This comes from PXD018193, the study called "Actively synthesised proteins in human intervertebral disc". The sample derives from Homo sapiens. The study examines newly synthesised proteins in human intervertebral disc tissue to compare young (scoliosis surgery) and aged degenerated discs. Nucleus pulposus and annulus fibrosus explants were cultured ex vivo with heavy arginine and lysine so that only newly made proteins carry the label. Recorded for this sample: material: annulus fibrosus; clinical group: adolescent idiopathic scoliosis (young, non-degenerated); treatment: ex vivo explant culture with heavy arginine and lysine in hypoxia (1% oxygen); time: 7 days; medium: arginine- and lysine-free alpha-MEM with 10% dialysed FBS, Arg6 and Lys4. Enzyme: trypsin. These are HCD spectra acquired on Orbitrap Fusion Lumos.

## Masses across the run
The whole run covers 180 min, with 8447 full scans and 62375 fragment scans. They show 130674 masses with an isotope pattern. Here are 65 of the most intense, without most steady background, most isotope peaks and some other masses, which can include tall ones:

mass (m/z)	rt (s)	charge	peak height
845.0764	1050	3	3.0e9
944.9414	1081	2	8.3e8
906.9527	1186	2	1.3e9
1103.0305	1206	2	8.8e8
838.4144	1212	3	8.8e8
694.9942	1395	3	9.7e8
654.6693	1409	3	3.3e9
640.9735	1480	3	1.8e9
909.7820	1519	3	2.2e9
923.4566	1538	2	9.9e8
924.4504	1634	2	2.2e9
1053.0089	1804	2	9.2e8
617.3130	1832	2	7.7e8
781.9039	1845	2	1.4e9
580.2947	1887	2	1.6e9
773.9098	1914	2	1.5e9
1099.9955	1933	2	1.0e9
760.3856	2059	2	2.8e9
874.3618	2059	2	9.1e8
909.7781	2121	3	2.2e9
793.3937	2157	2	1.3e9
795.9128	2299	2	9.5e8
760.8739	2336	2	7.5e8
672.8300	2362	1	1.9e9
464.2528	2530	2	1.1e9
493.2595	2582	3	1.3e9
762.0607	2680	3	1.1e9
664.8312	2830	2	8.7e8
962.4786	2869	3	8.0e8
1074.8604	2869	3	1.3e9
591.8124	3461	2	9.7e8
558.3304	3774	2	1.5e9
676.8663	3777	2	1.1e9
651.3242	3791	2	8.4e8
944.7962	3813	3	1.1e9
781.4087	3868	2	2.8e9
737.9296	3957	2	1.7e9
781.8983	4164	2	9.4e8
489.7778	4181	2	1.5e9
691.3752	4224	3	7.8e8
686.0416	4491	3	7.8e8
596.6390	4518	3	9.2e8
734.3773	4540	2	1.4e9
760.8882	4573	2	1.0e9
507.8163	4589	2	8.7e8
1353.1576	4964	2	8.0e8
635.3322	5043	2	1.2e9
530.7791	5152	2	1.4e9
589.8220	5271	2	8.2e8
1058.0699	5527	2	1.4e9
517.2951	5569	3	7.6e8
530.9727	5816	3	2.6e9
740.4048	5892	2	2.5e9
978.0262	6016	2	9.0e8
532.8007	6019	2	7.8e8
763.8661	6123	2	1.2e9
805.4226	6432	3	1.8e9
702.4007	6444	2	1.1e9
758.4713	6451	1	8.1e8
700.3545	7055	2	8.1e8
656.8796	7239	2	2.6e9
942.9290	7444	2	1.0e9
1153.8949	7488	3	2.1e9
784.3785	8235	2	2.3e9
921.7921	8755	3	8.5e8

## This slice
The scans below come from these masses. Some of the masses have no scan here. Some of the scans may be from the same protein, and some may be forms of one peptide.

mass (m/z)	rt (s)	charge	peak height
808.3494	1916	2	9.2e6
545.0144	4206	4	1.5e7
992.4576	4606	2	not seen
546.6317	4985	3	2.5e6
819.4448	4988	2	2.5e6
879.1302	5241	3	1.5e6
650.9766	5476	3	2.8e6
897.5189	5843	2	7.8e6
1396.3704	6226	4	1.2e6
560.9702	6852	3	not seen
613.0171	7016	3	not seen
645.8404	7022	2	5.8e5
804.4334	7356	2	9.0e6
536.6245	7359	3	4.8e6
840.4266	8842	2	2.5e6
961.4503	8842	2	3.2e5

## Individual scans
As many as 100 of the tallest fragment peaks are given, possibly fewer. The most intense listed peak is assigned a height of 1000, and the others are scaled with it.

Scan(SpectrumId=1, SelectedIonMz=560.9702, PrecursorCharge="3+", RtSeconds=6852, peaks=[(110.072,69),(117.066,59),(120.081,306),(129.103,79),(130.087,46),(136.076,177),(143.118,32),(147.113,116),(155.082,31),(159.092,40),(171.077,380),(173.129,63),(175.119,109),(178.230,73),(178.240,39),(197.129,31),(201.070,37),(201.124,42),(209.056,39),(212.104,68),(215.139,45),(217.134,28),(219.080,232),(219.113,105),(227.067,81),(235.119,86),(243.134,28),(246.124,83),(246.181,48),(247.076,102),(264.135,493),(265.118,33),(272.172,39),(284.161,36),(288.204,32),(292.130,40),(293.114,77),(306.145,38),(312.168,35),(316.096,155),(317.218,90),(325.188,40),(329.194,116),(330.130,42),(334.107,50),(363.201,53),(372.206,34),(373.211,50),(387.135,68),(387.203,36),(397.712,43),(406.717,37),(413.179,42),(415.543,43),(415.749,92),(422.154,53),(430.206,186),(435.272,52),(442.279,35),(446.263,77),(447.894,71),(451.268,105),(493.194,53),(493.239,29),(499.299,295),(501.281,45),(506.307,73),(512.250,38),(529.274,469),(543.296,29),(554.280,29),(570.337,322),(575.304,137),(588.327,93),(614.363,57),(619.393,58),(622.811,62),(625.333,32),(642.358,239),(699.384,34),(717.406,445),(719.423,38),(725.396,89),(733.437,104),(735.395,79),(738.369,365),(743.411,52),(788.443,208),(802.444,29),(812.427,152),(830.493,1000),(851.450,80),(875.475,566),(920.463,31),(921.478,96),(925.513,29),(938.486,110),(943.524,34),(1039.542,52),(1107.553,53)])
Best hit: [Carbamyl]-RTEVLTSLYEEAVK
Confidence in the match: more likely than not
Protein: Alpha-2-macroglobulin (A2M, Q7SIH1, Bos taurus), a common contaminant, if the peptide is right
Peak assignments:
  129.10 y1-H2O
  130.09 y1-NH3
  136.08 immonium Y
  147.11 y1
  246.18 y2
  317.22 y3
  330.13 int. EEA
  363.20 b6-H2O++
  372.21 b6++
  406.72 b7-H2O++
  413.18 b3-NH3
  422.15 int. YEE
  430.21 b3
  446.26 y4
  493.19 int. YEEA
  501.28 a4
  512.25 b4-NH3
  529.27 b4
  575.30 y5
  614.36 a5
  625.33 b5-NH3
  642.36 b5
  725.40 b6-H2O
  738.37 y6
  743.41 b6
  812.43 b7-H2O
  851.45 y7
  925.51 b8-H2O
  938.49 y8
  943.52 b8
  1039.54 y9

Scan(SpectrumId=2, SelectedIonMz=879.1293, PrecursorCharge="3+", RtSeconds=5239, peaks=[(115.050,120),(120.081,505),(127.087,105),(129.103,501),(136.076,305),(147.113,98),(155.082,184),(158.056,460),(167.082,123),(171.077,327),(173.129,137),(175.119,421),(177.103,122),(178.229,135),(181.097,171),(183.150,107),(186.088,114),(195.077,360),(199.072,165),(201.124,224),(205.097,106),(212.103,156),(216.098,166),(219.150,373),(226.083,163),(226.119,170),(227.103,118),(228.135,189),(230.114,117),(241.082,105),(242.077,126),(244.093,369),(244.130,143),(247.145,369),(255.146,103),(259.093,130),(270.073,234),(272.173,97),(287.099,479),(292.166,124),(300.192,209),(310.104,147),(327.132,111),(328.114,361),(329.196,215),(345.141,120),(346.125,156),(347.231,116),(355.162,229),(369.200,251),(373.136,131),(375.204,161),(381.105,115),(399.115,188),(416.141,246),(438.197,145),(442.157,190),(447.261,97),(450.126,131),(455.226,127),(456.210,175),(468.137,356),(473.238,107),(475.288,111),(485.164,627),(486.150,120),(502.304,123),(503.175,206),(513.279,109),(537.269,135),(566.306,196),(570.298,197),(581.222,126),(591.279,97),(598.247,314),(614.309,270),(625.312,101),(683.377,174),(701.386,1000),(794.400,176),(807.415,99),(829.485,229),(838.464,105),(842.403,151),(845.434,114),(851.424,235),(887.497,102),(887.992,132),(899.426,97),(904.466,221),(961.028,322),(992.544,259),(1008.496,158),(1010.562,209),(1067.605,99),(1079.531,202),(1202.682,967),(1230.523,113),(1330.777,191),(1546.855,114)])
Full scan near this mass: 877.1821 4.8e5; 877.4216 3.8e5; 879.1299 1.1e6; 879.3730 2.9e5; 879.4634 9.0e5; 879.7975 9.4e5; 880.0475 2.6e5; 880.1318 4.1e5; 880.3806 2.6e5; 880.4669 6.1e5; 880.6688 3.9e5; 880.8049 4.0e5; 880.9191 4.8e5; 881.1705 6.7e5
Best hit: [Carbamyl]-NEESLVFVQTDKPIYKPEQTVK
Confidence in the match: highly likely
Protein: Alpha-2-macroglobulin (A2M, Q7SIH1, Bos taurus), a common contaminant
Peak assignments:
  120.08 immonium F
  129.10 y1-H2O
  136.08 immonium Y
  147.11 y1
  158.06 b1
  270.07 b2-NH3
  287.10 b2
  300.19 int. SLV
  327.13 int. QTD-H2O
  328.11 int. EES-H2O
  345.14 int. QTD
  346.13 int. EES
  347.23 y3
  355.16 int. PEQ
  375.20 int. FVQ
  399.12 b3-NH3
  416.14 b3
  447.26 int. SLVF
  456.21 int. PEQT
  473.24 int. QTDK
  475.29 y4
  485.16 b4-H2O
  486.15 b4-NH3
  502.30 int. KPIY
  503.18 b4
  598.25 b5-H2O
  683.38 y6-H2O
  701.39 y6
  829.49 y7
  887.50 y15++
  887.99 y15++ isotope
  961.03 y16++
  992.54 y8
  1010.56 y17++
  1202.68 y10
  1330.78 y11
  1546.86 y13

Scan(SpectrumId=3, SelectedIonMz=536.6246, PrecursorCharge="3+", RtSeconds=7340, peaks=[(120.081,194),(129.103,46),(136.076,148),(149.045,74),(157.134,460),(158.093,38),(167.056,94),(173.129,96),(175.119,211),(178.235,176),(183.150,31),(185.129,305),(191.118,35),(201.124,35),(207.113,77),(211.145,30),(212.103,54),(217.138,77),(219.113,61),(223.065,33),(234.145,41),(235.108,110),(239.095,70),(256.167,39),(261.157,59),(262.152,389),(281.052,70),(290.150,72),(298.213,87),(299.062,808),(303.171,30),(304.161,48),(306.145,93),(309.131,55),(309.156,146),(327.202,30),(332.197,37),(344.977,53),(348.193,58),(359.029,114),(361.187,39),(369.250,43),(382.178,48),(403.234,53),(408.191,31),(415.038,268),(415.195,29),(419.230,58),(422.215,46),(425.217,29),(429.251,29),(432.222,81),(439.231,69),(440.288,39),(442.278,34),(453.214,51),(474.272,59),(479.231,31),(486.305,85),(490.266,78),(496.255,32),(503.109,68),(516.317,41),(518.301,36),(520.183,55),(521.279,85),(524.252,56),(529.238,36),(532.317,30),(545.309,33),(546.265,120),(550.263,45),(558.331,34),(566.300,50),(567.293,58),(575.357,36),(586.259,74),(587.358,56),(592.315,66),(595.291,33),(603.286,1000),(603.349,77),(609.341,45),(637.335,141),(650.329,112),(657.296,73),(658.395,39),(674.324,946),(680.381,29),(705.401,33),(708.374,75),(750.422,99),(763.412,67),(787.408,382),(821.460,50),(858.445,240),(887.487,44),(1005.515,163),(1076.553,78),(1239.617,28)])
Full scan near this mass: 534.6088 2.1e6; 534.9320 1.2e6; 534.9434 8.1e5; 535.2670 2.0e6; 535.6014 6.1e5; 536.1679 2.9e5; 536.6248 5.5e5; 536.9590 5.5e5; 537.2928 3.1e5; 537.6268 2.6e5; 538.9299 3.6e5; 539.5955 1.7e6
Best hit: ALLAYAFALAGNQER
Confidence in the match: almost certain
Protein: Alpha-2-macroglobulin (A2M, Q7SIH1, Bos taurus), a common contaminant
Peak assignments:
  120.08 immonium F
  136.08 immonium Y
  157.13 a2
  158.09 y1-NH3
  175.12 y1
  185.13 b2
  191.12 int. AF-CO
  207.11 int. AY-CO
  219.11 int. AF
  235.11 int. AY
  256.17 int. ALA
  290.15 int. AFA
  298.21 b3
  304.16 y2
  306.15 int. AYA
  332.20 int. FAL
  348.19 int. LAY
  369.25 b4
  382.18 int. YAF
  403.23 int. AFAL
  415.20 y3-NH3
  419.23 int. LAYA
  432.22 y3
  453.21 int. AYAF
  529.24 y4-NH3
  532.32 b5
  546.27 y4
  575.36 a6
  586.26 y5-NH3
  603.29 y5
  603.35 b6
  657.30 y6-NH3
  674.32 y6
  750.42 b7
  787.41 y7
  821.46 b8
  858.45 y8
  1005.52 y9
  1076.55 y10
  1239.62 y11

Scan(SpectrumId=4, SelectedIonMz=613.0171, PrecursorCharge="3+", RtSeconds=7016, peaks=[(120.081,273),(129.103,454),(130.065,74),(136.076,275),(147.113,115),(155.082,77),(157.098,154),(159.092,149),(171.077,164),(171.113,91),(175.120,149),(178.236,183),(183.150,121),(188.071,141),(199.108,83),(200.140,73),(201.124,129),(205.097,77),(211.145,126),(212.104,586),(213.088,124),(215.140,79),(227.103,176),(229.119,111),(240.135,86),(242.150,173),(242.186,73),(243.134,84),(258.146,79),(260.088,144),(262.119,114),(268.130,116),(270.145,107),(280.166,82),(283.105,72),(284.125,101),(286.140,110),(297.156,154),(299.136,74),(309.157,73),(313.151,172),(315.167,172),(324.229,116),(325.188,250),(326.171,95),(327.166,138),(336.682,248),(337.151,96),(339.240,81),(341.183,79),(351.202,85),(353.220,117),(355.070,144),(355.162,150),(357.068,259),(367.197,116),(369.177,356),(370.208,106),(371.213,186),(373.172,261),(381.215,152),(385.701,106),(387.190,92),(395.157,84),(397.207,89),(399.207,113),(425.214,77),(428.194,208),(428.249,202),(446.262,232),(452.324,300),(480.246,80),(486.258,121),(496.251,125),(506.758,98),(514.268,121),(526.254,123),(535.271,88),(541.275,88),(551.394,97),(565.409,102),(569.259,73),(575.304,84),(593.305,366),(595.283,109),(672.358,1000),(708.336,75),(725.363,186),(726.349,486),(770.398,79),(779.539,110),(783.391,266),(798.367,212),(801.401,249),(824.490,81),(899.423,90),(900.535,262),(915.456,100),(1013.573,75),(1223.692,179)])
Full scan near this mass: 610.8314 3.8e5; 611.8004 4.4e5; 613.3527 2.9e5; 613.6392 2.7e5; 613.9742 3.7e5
Best hit: [Carbamyl]-DTIIKPLLVEPEGLEK
Confidence in the match: highly likely
Protein: Alpha-2-macroglobulin (A2M, Q7SIH1, Bos taurus), a common contaminant
Peak assignments:
  129.10 y1-H2O
  147.11 y1
  258.15 y2-H2O
  260.09 b2
  284.13 int. PEG
  324.23 int. PLL
  326.17 int. VEP
  336.68 y6++
  339.24 int. IKP
  355.16 b3-H2O
  373.17 b3
  397.21 int. PEGL
  428.25 y4-H2O
  446.26 y4
  452.32 int. IIKP
  486.26 b4
  526.25 int. PEGLE
  575.30 y5
  672.36 y6
  783.39 y7-H2O
  801.40 y7
  824.49 b7
  1223.69 y11

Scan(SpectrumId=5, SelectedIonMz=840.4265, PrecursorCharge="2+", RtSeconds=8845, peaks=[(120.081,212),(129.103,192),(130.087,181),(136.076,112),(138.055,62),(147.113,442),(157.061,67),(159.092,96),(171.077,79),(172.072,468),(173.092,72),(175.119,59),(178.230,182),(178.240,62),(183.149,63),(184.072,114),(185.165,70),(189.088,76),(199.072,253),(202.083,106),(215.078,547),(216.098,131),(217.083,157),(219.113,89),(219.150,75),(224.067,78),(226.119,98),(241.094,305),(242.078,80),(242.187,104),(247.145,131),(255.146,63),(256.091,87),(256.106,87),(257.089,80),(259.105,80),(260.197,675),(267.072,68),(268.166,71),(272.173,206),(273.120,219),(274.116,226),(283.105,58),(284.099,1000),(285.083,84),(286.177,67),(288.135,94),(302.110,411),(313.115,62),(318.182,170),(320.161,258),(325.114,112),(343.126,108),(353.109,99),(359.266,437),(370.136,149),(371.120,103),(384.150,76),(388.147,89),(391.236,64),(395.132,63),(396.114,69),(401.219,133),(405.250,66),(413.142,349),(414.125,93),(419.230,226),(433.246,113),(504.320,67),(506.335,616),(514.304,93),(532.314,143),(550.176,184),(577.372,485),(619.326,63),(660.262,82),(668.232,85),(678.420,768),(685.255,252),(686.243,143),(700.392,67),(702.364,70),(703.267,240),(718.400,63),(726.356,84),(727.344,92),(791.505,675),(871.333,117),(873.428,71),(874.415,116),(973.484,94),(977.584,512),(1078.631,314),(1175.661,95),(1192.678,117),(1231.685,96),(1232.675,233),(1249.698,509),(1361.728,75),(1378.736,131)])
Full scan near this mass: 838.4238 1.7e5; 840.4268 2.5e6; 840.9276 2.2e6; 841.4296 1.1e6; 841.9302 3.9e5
Best hit: [Carbamyl]-GNSEGNTWLTAFVLK
Confidence in the match: highly likely
Protein: Alpha-2-macroglobulin (A2M, Q7SIH1, Bos taurus), a common contaminant
Peak assignments:
  120.08 immonium F
  129.10 y1-H2O
  130.09 y1-NH3
  147.11 y1
  159.09 immonium W
  172.07 int. GN
  173.09 int. TA
  184.07 int. NS-H2O
  189.09 int. SE-CO
  199.07 int. SE-H2O
  202.08 int. NS
  215.08 b2
  216.10 int. NT
  217.08 int. SE
  219.11 int. AF
  219.15 int. FV-CO
  242.19 y2-H2O
  247.15 int. FV
  260.20 y2
  268.17 int. LTA-H2O
  273.12 int. GNT
  274.12 a3
  284.10 b3-H2O
  285.08 b3-NH3
  286.18 int. LTA
  288.14 int. TW
  302.11 b3
  318.18 int. AFV
  320.16 int. TAF
  359.27 y3
  388.15 int. NSEG
  401.22 int. TWL
  413.14 b4-H2O
  414.13 b4-NH3
  419.23 int. TAFV
  433.25 int. LTAF
  506.34 y4
  577.37 y5
  678.42 y6
  685.26 b7-H2O
  686.24 b7-NH3
  703.27 b7
  791.51 y7
  871.33 b8-H2O
  977.58 y8
  1078.63 y9
  1192.68 y10
  1231.69 y11-H2O
  1232.68 y11-NH3
  1249.70 y11
  1378.74 y12

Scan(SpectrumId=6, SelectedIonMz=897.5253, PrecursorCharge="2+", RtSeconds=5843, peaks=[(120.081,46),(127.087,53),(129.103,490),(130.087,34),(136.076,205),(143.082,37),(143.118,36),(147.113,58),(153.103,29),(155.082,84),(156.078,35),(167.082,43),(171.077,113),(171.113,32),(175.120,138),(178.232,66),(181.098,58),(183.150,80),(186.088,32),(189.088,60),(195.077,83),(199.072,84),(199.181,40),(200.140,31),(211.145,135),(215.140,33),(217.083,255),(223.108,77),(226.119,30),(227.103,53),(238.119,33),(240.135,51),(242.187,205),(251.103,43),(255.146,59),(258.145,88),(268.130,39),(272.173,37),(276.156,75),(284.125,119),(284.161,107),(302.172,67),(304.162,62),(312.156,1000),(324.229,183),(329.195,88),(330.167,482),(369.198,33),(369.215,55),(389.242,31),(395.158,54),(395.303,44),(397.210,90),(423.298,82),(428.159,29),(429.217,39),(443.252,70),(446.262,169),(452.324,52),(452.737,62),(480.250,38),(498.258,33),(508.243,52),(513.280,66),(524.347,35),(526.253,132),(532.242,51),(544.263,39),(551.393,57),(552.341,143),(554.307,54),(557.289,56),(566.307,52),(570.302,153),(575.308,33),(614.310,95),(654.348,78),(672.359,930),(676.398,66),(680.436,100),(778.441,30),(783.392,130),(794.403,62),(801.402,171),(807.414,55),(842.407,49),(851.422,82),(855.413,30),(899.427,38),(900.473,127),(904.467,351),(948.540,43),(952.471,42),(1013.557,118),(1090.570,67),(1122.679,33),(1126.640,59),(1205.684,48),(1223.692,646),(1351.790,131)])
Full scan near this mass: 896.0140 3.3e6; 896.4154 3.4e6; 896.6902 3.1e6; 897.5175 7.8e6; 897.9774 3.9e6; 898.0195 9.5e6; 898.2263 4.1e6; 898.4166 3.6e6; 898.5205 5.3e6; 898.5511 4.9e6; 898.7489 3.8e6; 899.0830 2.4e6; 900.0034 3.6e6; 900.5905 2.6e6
Against scan 4, this peptide measures about 42.99 Da lighter. The peaks in common include scan 4's y1, y4, y5, y6, y7 and y11.
Best hit: DTIIKPLLVEPEGLEK
Confidence in the match: highly likely
Protein: Alpha-2-macroglobulin (A2M, Q7SIH1, Bos taurus), a common contaminant
Peak assignments:
  129.10 y1-H2O
  130.09 y1-NH3
  143.12 int. GL-CO
  147.11 y1
  171.11 int. GL
  183.15 int. PL-CO
  189.09 a2
  199.07 b2-H2O
  211.15 int. PL
  215.14 int. TI
  217.08 b2
  227.10 int. EP
  242.19 int. IK
  258.15 y2-H2O
  276.16 y2
  284.13 int. PEG
  302.17 a3
  312.16 b3-H2O
  324.23 int. PLL
  330.17 b3
  389.24 y3
  397.21 int. PEGL
  423.30 int. PLLV
  443.25 b4
  446.26 y4
  452.32 int. IIKP
  526.25 int. PEGLE
  552.34 int. PLLVE
  575.31 y5
  654.35 y6-H2O
  672.36 y6
  676.40 y12++
  783.39 y7-H2O
  801.40 y7
  900.47 y8
  1013.56 y9
  1122.68 b10
  1126.64 y10
  1205.68 y11-H2O
  1223.69 y11
  1351.79 y12

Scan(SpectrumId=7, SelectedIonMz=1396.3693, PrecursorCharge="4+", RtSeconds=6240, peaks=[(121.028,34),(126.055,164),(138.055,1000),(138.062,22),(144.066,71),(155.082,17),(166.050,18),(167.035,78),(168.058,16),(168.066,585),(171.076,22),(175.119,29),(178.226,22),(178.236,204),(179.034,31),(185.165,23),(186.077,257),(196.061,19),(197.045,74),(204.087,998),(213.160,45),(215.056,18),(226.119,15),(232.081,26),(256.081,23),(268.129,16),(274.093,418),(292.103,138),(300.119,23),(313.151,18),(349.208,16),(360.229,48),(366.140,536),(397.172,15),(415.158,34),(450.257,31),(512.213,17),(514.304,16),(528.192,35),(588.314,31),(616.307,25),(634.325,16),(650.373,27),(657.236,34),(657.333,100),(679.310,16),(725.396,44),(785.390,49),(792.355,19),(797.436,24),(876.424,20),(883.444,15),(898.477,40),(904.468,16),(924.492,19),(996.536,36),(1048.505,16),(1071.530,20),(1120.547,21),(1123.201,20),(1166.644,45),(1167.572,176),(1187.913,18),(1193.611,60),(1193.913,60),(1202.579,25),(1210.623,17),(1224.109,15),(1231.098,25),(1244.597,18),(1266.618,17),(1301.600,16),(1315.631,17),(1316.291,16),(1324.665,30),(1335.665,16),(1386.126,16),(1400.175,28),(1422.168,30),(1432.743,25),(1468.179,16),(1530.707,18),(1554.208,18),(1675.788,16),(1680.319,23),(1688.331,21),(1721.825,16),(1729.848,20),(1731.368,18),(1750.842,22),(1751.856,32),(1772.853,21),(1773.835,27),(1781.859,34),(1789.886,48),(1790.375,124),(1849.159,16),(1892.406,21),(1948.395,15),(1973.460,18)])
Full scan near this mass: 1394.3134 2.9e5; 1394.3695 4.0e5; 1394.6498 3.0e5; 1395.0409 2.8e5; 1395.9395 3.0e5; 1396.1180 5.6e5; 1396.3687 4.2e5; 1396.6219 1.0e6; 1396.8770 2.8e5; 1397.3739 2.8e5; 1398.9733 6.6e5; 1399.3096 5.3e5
Best hit: unassigned

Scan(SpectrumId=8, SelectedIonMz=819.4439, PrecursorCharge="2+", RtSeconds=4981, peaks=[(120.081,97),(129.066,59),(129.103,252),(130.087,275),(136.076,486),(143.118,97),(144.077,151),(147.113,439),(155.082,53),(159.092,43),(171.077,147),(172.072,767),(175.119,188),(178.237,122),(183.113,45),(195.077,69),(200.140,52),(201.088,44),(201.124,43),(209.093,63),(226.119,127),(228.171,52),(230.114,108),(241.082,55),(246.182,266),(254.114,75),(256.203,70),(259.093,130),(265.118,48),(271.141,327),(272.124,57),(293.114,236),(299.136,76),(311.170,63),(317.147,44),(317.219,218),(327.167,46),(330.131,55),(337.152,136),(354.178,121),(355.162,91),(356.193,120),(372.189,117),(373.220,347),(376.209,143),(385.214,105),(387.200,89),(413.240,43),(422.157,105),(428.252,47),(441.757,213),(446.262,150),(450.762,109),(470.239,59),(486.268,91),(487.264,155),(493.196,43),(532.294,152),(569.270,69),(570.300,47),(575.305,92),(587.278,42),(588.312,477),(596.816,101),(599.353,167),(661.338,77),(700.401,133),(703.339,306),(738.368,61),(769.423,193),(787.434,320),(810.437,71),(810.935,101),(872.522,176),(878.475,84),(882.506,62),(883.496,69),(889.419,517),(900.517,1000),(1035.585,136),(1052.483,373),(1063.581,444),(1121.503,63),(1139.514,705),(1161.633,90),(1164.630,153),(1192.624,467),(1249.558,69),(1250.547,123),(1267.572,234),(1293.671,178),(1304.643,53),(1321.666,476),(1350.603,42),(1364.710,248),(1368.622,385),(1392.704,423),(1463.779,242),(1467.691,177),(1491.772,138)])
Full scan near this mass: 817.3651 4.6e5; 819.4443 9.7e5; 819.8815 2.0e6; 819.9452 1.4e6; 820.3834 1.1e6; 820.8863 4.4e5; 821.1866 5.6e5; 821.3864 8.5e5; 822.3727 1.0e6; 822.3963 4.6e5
Best hit: RTEVLTSLYEEAVK
Confidence in the match: almost certain
Protein: Alpha-2-macroglobulin (A2M, Q7SIH1, Bos taurus), a common contaminant
Peak assignments:
  129.10 y1-H2O
  130.09 y1-NH3
  136.08 immonium Y
  147.11 y1
  183.11 int. SL-H2O
  201.09 int. EA
  201.12 int. SL
  228.17 y2-H2O
  241.08 int. EE-H2O
  246.18 y2
  259.09 int. EE
  265.12 int. YE-CO
  293.11 int. YE
  317.22 y3
  330.13 int. EEA
  385.21 b7-H2O++
  387.20 b3
  422.16 int. YEE
  428.25 y4-H2O
  441.76 b8-H2O++
  446.26 y4
  450.76 b8++
  486.27 b4
  493.20 int. YEEA
  532.29 b9++
  575.31 y5
  596.82 b10++
  599.35 b5
  661.34 b11++
  700.40 b6
  738.37 y6
  769.42 b7-H2O
  787.43 b7
  810.44 precursor-H2O++
  810.94 precursor-NH3++
  872.52 a8
  882.51 b8-H2O
  883.50 b8-NH3
  900.52 b8
  1035.59 a9
  1063.58 b9
  1164.63 a10
  1192.62 b10
  1293.67 a11
  1304.64 b11-NH3
  1321.67 b11
  1364.71 a12
  1392.70 b12
  1463.78 y13-H2O
  1491.77 b13

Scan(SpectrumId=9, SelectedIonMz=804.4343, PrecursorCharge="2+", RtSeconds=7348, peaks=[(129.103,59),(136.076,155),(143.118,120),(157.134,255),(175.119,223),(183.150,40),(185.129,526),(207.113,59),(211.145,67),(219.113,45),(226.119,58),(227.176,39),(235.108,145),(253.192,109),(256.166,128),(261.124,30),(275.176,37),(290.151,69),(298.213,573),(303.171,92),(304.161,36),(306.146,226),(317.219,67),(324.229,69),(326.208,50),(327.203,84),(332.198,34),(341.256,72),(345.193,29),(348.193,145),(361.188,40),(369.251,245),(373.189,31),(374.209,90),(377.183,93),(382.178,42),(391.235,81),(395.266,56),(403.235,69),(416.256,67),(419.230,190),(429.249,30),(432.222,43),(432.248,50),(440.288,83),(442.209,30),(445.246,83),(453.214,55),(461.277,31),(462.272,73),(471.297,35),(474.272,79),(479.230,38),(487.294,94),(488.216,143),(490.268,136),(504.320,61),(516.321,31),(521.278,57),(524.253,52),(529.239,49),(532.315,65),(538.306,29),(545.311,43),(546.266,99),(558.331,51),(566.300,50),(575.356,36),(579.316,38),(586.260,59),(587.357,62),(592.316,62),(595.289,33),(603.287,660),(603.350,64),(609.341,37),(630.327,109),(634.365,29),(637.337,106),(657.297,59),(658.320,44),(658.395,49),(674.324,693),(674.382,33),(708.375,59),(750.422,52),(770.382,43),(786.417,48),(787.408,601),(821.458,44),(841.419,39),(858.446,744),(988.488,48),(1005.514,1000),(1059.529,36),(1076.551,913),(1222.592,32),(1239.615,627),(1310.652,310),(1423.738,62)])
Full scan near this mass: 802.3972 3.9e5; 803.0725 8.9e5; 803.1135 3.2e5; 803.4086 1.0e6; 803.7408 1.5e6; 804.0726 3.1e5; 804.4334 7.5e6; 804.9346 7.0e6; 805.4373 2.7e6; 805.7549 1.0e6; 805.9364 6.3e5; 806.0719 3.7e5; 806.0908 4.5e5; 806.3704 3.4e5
The same neutral mass as scan 3, at another charge and at about the same time. The peaks in common include scan 3's y4, y5, y6, y7, y8, y9, y10 and y11.
Best hit: ALLAYAFALAGNQER
Confidence in the match: almost certain
Protein: Alpha-2-macroglobulin (A2M, Q7SIH1, Bos taurus), a common contaminant
Peak assignments:
  136.08 immonium Y
  157.13 a2
  175.12 y1
  185.13 b2
  207.11 int. AY-CO
  219.11 int. AF
  227.18 int. LL
  235.11 int. AY
  256.17 int. ALA
  290.15 int. AFA
  298.21 b3
  304.16 y2
  306.15 int. AYA
  332.20 int. FAL
  341.26 a4
  348.19 int. LAY
  369.25 b4
  382.18 int. YAF
  403.24 int. AFAL
  419.23 int. LAYA
  432.22 y3
  453.21 int. AYAF
  461.28 int. LLAY
  504.32 a5
  529.24 y4-NH3
  532.32 b5
  546.27 y4
  575.36 a6
  586.26 y5-NH3
  603.29 y5
  603.35 b6
  657.30 y6-NH3
  674.32 y6
  750.42 b7
  770.38 y7-NH3
  787.41 y7
  821.46 b8
  841.42 y8-NH3
  858.45 y8
  988.49 y9-NH3
  1005.51 y9
  1059.53 y10-NH3
  1076.55 y10
  1222.59 y11-NH3
  1239.62 y11
  1310.65 y12
  1423.74 y13

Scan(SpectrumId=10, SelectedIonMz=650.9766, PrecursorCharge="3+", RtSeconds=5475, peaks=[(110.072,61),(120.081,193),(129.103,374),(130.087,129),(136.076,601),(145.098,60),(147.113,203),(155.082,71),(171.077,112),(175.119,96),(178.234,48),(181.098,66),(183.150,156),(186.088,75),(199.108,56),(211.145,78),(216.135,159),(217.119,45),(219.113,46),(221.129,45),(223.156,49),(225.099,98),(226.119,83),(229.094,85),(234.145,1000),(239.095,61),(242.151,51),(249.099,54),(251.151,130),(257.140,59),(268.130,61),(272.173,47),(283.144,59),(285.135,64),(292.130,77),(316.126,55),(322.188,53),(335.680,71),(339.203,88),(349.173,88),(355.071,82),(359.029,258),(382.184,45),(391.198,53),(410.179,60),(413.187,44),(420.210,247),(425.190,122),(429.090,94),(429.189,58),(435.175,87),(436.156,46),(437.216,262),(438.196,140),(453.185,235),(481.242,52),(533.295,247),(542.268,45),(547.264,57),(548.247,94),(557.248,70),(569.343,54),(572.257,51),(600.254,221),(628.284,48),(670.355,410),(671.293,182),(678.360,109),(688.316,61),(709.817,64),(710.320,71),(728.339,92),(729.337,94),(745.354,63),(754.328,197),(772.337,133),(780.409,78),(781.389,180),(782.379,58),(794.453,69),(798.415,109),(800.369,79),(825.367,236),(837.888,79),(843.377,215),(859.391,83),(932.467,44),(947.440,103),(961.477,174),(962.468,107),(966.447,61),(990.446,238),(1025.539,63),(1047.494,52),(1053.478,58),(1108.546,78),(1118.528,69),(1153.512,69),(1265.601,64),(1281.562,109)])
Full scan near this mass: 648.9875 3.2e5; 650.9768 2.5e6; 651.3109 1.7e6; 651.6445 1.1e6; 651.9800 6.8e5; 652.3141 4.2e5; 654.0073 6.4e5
Best hit: [Carbamyl]-ANSHFATAFYQHLADSK
Confidence in the match: highly likely
Protein: Antithrombin-III (SERPINC1, P41361, Bos taurus), a common contaminant
Peak assignments:
  110.07 immonium H
  120.08 immonium F
  129.10 y1-H2O
  130.09 y1-NH3
  136.08 immonium Y
  147.11 y1
  216.14 y2-H2O
  217.12 y2-NH3
  219.11 int. FA
  223.16 int. HL-CO
  225.10 int. SH
  229.09 b2
  234.15 y2
  251.15 int. HL
  257.14 int. HF-CO
  285.14 int. HF
  292.13 int. YQ
  316.13 b3
  322.19 int. HLA
  335.68 y6++
  349.17 y3
  391.20 y7-NH3++
  413.19 b8-H2O++
  420.21 y4
  425.19 a4
  429.19 int. YQH
  435.18 b4-H2O
  436.16 b4-NH3
  437.22 int. HLAD
  453.19 b4
  481.24 y8++
  533.30 y5
  572.26 a5
  600.25 b5
  670.36 y6
  671.29 b6
  709.82 b12++
  710.32 b12++ isotope
  754.33 b7-H2O
  772.34 b7
  780.41 y7-H2O
  781.39 y7-NH3
  798.42 y7
  825.37 b8-H2O
  843.38 b8
  859.39 b15++
  961.48 y8
  990.45 b9
  1108.55 y9
  1153.51 b10
  1281.56 b11

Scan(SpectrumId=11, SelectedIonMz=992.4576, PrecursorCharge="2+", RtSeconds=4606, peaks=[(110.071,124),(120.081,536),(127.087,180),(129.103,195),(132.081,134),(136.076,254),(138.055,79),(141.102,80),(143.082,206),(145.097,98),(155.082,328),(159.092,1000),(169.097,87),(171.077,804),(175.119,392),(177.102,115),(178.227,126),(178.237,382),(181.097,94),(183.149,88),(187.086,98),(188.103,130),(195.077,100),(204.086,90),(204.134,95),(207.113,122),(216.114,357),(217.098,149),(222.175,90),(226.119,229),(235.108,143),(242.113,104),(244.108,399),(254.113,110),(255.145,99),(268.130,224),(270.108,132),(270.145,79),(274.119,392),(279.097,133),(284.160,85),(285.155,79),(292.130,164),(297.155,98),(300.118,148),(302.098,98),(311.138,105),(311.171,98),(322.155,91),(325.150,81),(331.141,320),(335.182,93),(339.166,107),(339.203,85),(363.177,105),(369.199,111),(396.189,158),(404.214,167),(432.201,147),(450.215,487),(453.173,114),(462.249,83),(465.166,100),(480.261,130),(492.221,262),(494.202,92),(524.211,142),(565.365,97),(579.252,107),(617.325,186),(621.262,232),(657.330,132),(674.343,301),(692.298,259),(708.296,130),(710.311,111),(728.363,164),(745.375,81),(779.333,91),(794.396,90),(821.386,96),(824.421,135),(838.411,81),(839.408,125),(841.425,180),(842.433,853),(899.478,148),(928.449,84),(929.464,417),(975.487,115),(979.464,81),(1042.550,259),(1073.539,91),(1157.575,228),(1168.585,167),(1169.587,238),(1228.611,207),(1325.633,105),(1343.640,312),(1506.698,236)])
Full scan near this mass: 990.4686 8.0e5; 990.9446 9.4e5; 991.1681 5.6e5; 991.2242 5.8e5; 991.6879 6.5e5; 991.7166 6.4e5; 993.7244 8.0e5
Best hit: FSGWYDADLSPAGHEEAK[Label:2H(4)]
Confidence in the match: almost certain
Protein: Phosphoglycerate mutase 1 (PGAM1, P18669)
Peak assignments:
  110.07 immonium H
  120.08 immonium F
  136.08 immonium Y
  159.09 immonium W
  207.11 a2
  217.10 b2-H2O
  222.18 y2
  226.12 int. PAG
  235.11 b2
  274.12 b3-H2O
  292.13 b3
  302.10 int. DAD
  331.14 int. SGW
  363.18 int. PAGH
  453.17 int. GHEE
  462.25 y4-H2O
  465.17 int. YDAD
  480.26 y4
  492.22 int. PAGHE
  494.20 int. SGWY
  617.33 y5
  621.26 int. PAGHEE
  674.34 y6
  745.38 y7
  824.42 y8-H2O
  842.43 y8
  929.46 y9
  1042.55 y10
  1157.58 y11
  1228.61 y12
  1325.63 y13-H2O
  1343.64 y13
  1506.70 y14

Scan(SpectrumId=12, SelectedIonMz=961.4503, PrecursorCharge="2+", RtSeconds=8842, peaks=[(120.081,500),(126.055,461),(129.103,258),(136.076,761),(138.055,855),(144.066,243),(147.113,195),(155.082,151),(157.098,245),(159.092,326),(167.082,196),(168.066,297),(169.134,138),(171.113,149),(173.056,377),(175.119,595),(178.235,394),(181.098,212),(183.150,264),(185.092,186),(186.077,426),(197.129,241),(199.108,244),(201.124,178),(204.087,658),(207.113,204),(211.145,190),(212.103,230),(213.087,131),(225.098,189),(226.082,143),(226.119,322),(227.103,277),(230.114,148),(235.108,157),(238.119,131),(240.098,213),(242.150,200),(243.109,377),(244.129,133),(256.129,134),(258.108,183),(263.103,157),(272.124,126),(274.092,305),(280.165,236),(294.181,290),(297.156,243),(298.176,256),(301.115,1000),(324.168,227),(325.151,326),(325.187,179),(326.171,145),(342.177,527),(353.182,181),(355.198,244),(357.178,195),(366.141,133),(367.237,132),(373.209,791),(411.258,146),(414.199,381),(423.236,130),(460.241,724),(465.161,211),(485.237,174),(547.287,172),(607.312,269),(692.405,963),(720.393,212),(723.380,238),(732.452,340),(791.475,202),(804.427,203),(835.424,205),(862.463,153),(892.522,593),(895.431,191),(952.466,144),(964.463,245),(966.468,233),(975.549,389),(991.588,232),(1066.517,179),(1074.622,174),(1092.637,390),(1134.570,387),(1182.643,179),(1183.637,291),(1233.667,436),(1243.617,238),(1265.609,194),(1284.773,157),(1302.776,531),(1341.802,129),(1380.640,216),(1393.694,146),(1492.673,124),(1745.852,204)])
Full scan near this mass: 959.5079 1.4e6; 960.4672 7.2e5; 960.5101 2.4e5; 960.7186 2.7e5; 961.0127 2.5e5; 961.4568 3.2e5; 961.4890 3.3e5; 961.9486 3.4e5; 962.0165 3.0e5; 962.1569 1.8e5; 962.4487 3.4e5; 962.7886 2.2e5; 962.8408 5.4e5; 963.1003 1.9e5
Best hit: [Carbamyl]-EQLQDMGLEDLFSPEK
Confidence in the match: highly likely
Protein: Antithrombin-III (SERPINC1, P41361, Bos taurus), a common contaminant
Peak assignments:
  120.08 immonium F
  129.10 y1-H2O
  147.11 y1
  173.06 b1
  301.12 b2
  355.20 y3-H2O
  357.18 int. LQD
  373.21 y3
  414.20 b3
  460.24 y4
  485.24 int. QLQD
  607.31 y5
  720.39 y6
  835.42 y7
  964.46 y8
  1134.57 y10
  1265.61 y11
  1380.64 y12

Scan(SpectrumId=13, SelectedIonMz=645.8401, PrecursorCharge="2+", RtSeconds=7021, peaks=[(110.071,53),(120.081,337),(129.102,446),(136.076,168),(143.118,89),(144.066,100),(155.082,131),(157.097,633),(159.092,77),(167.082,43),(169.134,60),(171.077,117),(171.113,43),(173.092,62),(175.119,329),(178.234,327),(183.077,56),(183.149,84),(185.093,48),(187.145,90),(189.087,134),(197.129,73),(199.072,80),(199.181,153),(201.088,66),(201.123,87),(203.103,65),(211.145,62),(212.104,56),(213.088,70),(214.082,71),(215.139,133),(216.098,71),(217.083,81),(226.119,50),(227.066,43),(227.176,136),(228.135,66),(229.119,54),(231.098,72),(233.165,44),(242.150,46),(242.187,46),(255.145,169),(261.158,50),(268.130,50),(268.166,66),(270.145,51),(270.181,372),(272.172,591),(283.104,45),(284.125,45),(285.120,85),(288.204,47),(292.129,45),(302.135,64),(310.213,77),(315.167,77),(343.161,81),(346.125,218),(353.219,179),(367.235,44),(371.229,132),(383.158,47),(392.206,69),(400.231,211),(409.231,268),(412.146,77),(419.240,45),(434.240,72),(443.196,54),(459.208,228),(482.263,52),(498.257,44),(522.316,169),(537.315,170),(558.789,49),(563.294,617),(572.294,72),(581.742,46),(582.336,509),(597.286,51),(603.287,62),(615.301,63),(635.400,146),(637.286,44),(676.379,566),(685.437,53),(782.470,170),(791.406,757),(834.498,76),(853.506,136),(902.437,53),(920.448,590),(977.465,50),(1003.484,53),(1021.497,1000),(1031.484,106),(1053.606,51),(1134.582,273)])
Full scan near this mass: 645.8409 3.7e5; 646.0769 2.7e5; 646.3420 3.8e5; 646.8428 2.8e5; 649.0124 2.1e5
Best hit: [Carbamyl]-LLTEDIYQPR
Confidence in the match: highly likely
Protein: Alpha-2-macroglobulin (A2M, Q7SIH1, Bos taurus), a common contaminant
Peak assignments:
  129.10 a1
  136.08 immonium Y
  157.10 b1
  175.12 y1
  187.15 int. LT-CO
  197.13 int. LT-H2O
  201.12 int. DI-CO
  203.10 int. TE-CO
  213.09 int. TE-H2O
  215.14 int. LT
  226.12 int. QP
  229.12 int. DI
  231.10 int. TE
  242.19 a2
  255.15 y2-NH3
  270.18 b2
  272.17 y2
  292.13 int. YQ
  346.13 int. TED
  353.22 b3-H2O
  371.23 b3
  400.23 y3
  459.21 int. LTED
  482.26 b4-H2O
  558.79 y9-H2O++
  563.29 y4
  597.29 b5-H2O
  615.30 b5
  676.38 y5
  791.41 y6
  902.44 y7-H2O
  920.45 y7
  1003.48 y8-H2O
  1021.50 y8
  1134.58 y9

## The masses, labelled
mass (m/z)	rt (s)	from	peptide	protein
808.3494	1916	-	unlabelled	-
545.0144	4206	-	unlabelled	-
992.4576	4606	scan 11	FSGWYDADLSPAGHEEAK[Label:2H(4)]	PGAM1
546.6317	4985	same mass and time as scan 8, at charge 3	RTEVLTSLYEEAVK	A2M of Bos taurus, a contaminant
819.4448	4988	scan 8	RTEVLTSLYEEAVK	A2M of Bos taurus, a contaminant
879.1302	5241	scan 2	[Carbamyl]-NEESLVFVQTDKPIYKPEQTVK	A2M of Bos taurus, a contaminant
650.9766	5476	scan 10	[Carbamyl]-ANSHFATAFYQHLADSK	SERPINC1 of Bos taurus, a contaminant
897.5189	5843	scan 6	DTIIKPLLVEPEGLEK	A2M of Bos taurus, a contaminant
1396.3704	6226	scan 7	unlabelled	-
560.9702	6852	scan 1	[Carbamyl]-RTEVLTSLYEEAVK (uncertain)	A2M of Bos taurus, a contaminant, if the peptide is right
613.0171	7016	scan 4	[Carbamyl]-DTIIKPLLVEPEGLEK	A2M of Bos taurus, a contaminant
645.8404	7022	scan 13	[Carbamyl]-LLTEDIYQPR	A2M of Bos taurus, a contaminant
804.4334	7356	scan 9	ALLAYAFALAGNQER	A2M of Bos taurus, a contaminant
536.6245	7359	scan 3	ALLAYAFALAGNQER	A2M of Bos taurus, a contaminant
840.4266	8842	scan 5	[Carbamyl]-GNSEGNTWLTAFVLK	A2M of Bos taurus, a contaminant
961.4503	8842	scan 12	[Carbamyl]-EQLQDMGLEDLFSPEK	SERPINC1 of Bos taurus, a contaminant

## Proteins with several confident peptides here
- Scans 2, 3, 4, 5, 6, 8, 9 and 13: 6 peptides of Alpha-2-macroglobulin (A2M, Q7SIH1, Bos taurus), a common contaminant. These scans cover residues 124-145, 898-913, 1070-1084, 1185-1213 and 1228-1237 of its 1510 residues. Scan 1 may belong here too.
- Scans 10 and 12: 2 peptides of Antithrombin-III (SERPINC1, P41361, Bos taurus), a common contaminant. These scans cover residues 87-103 and 366-381 of its 465 residues.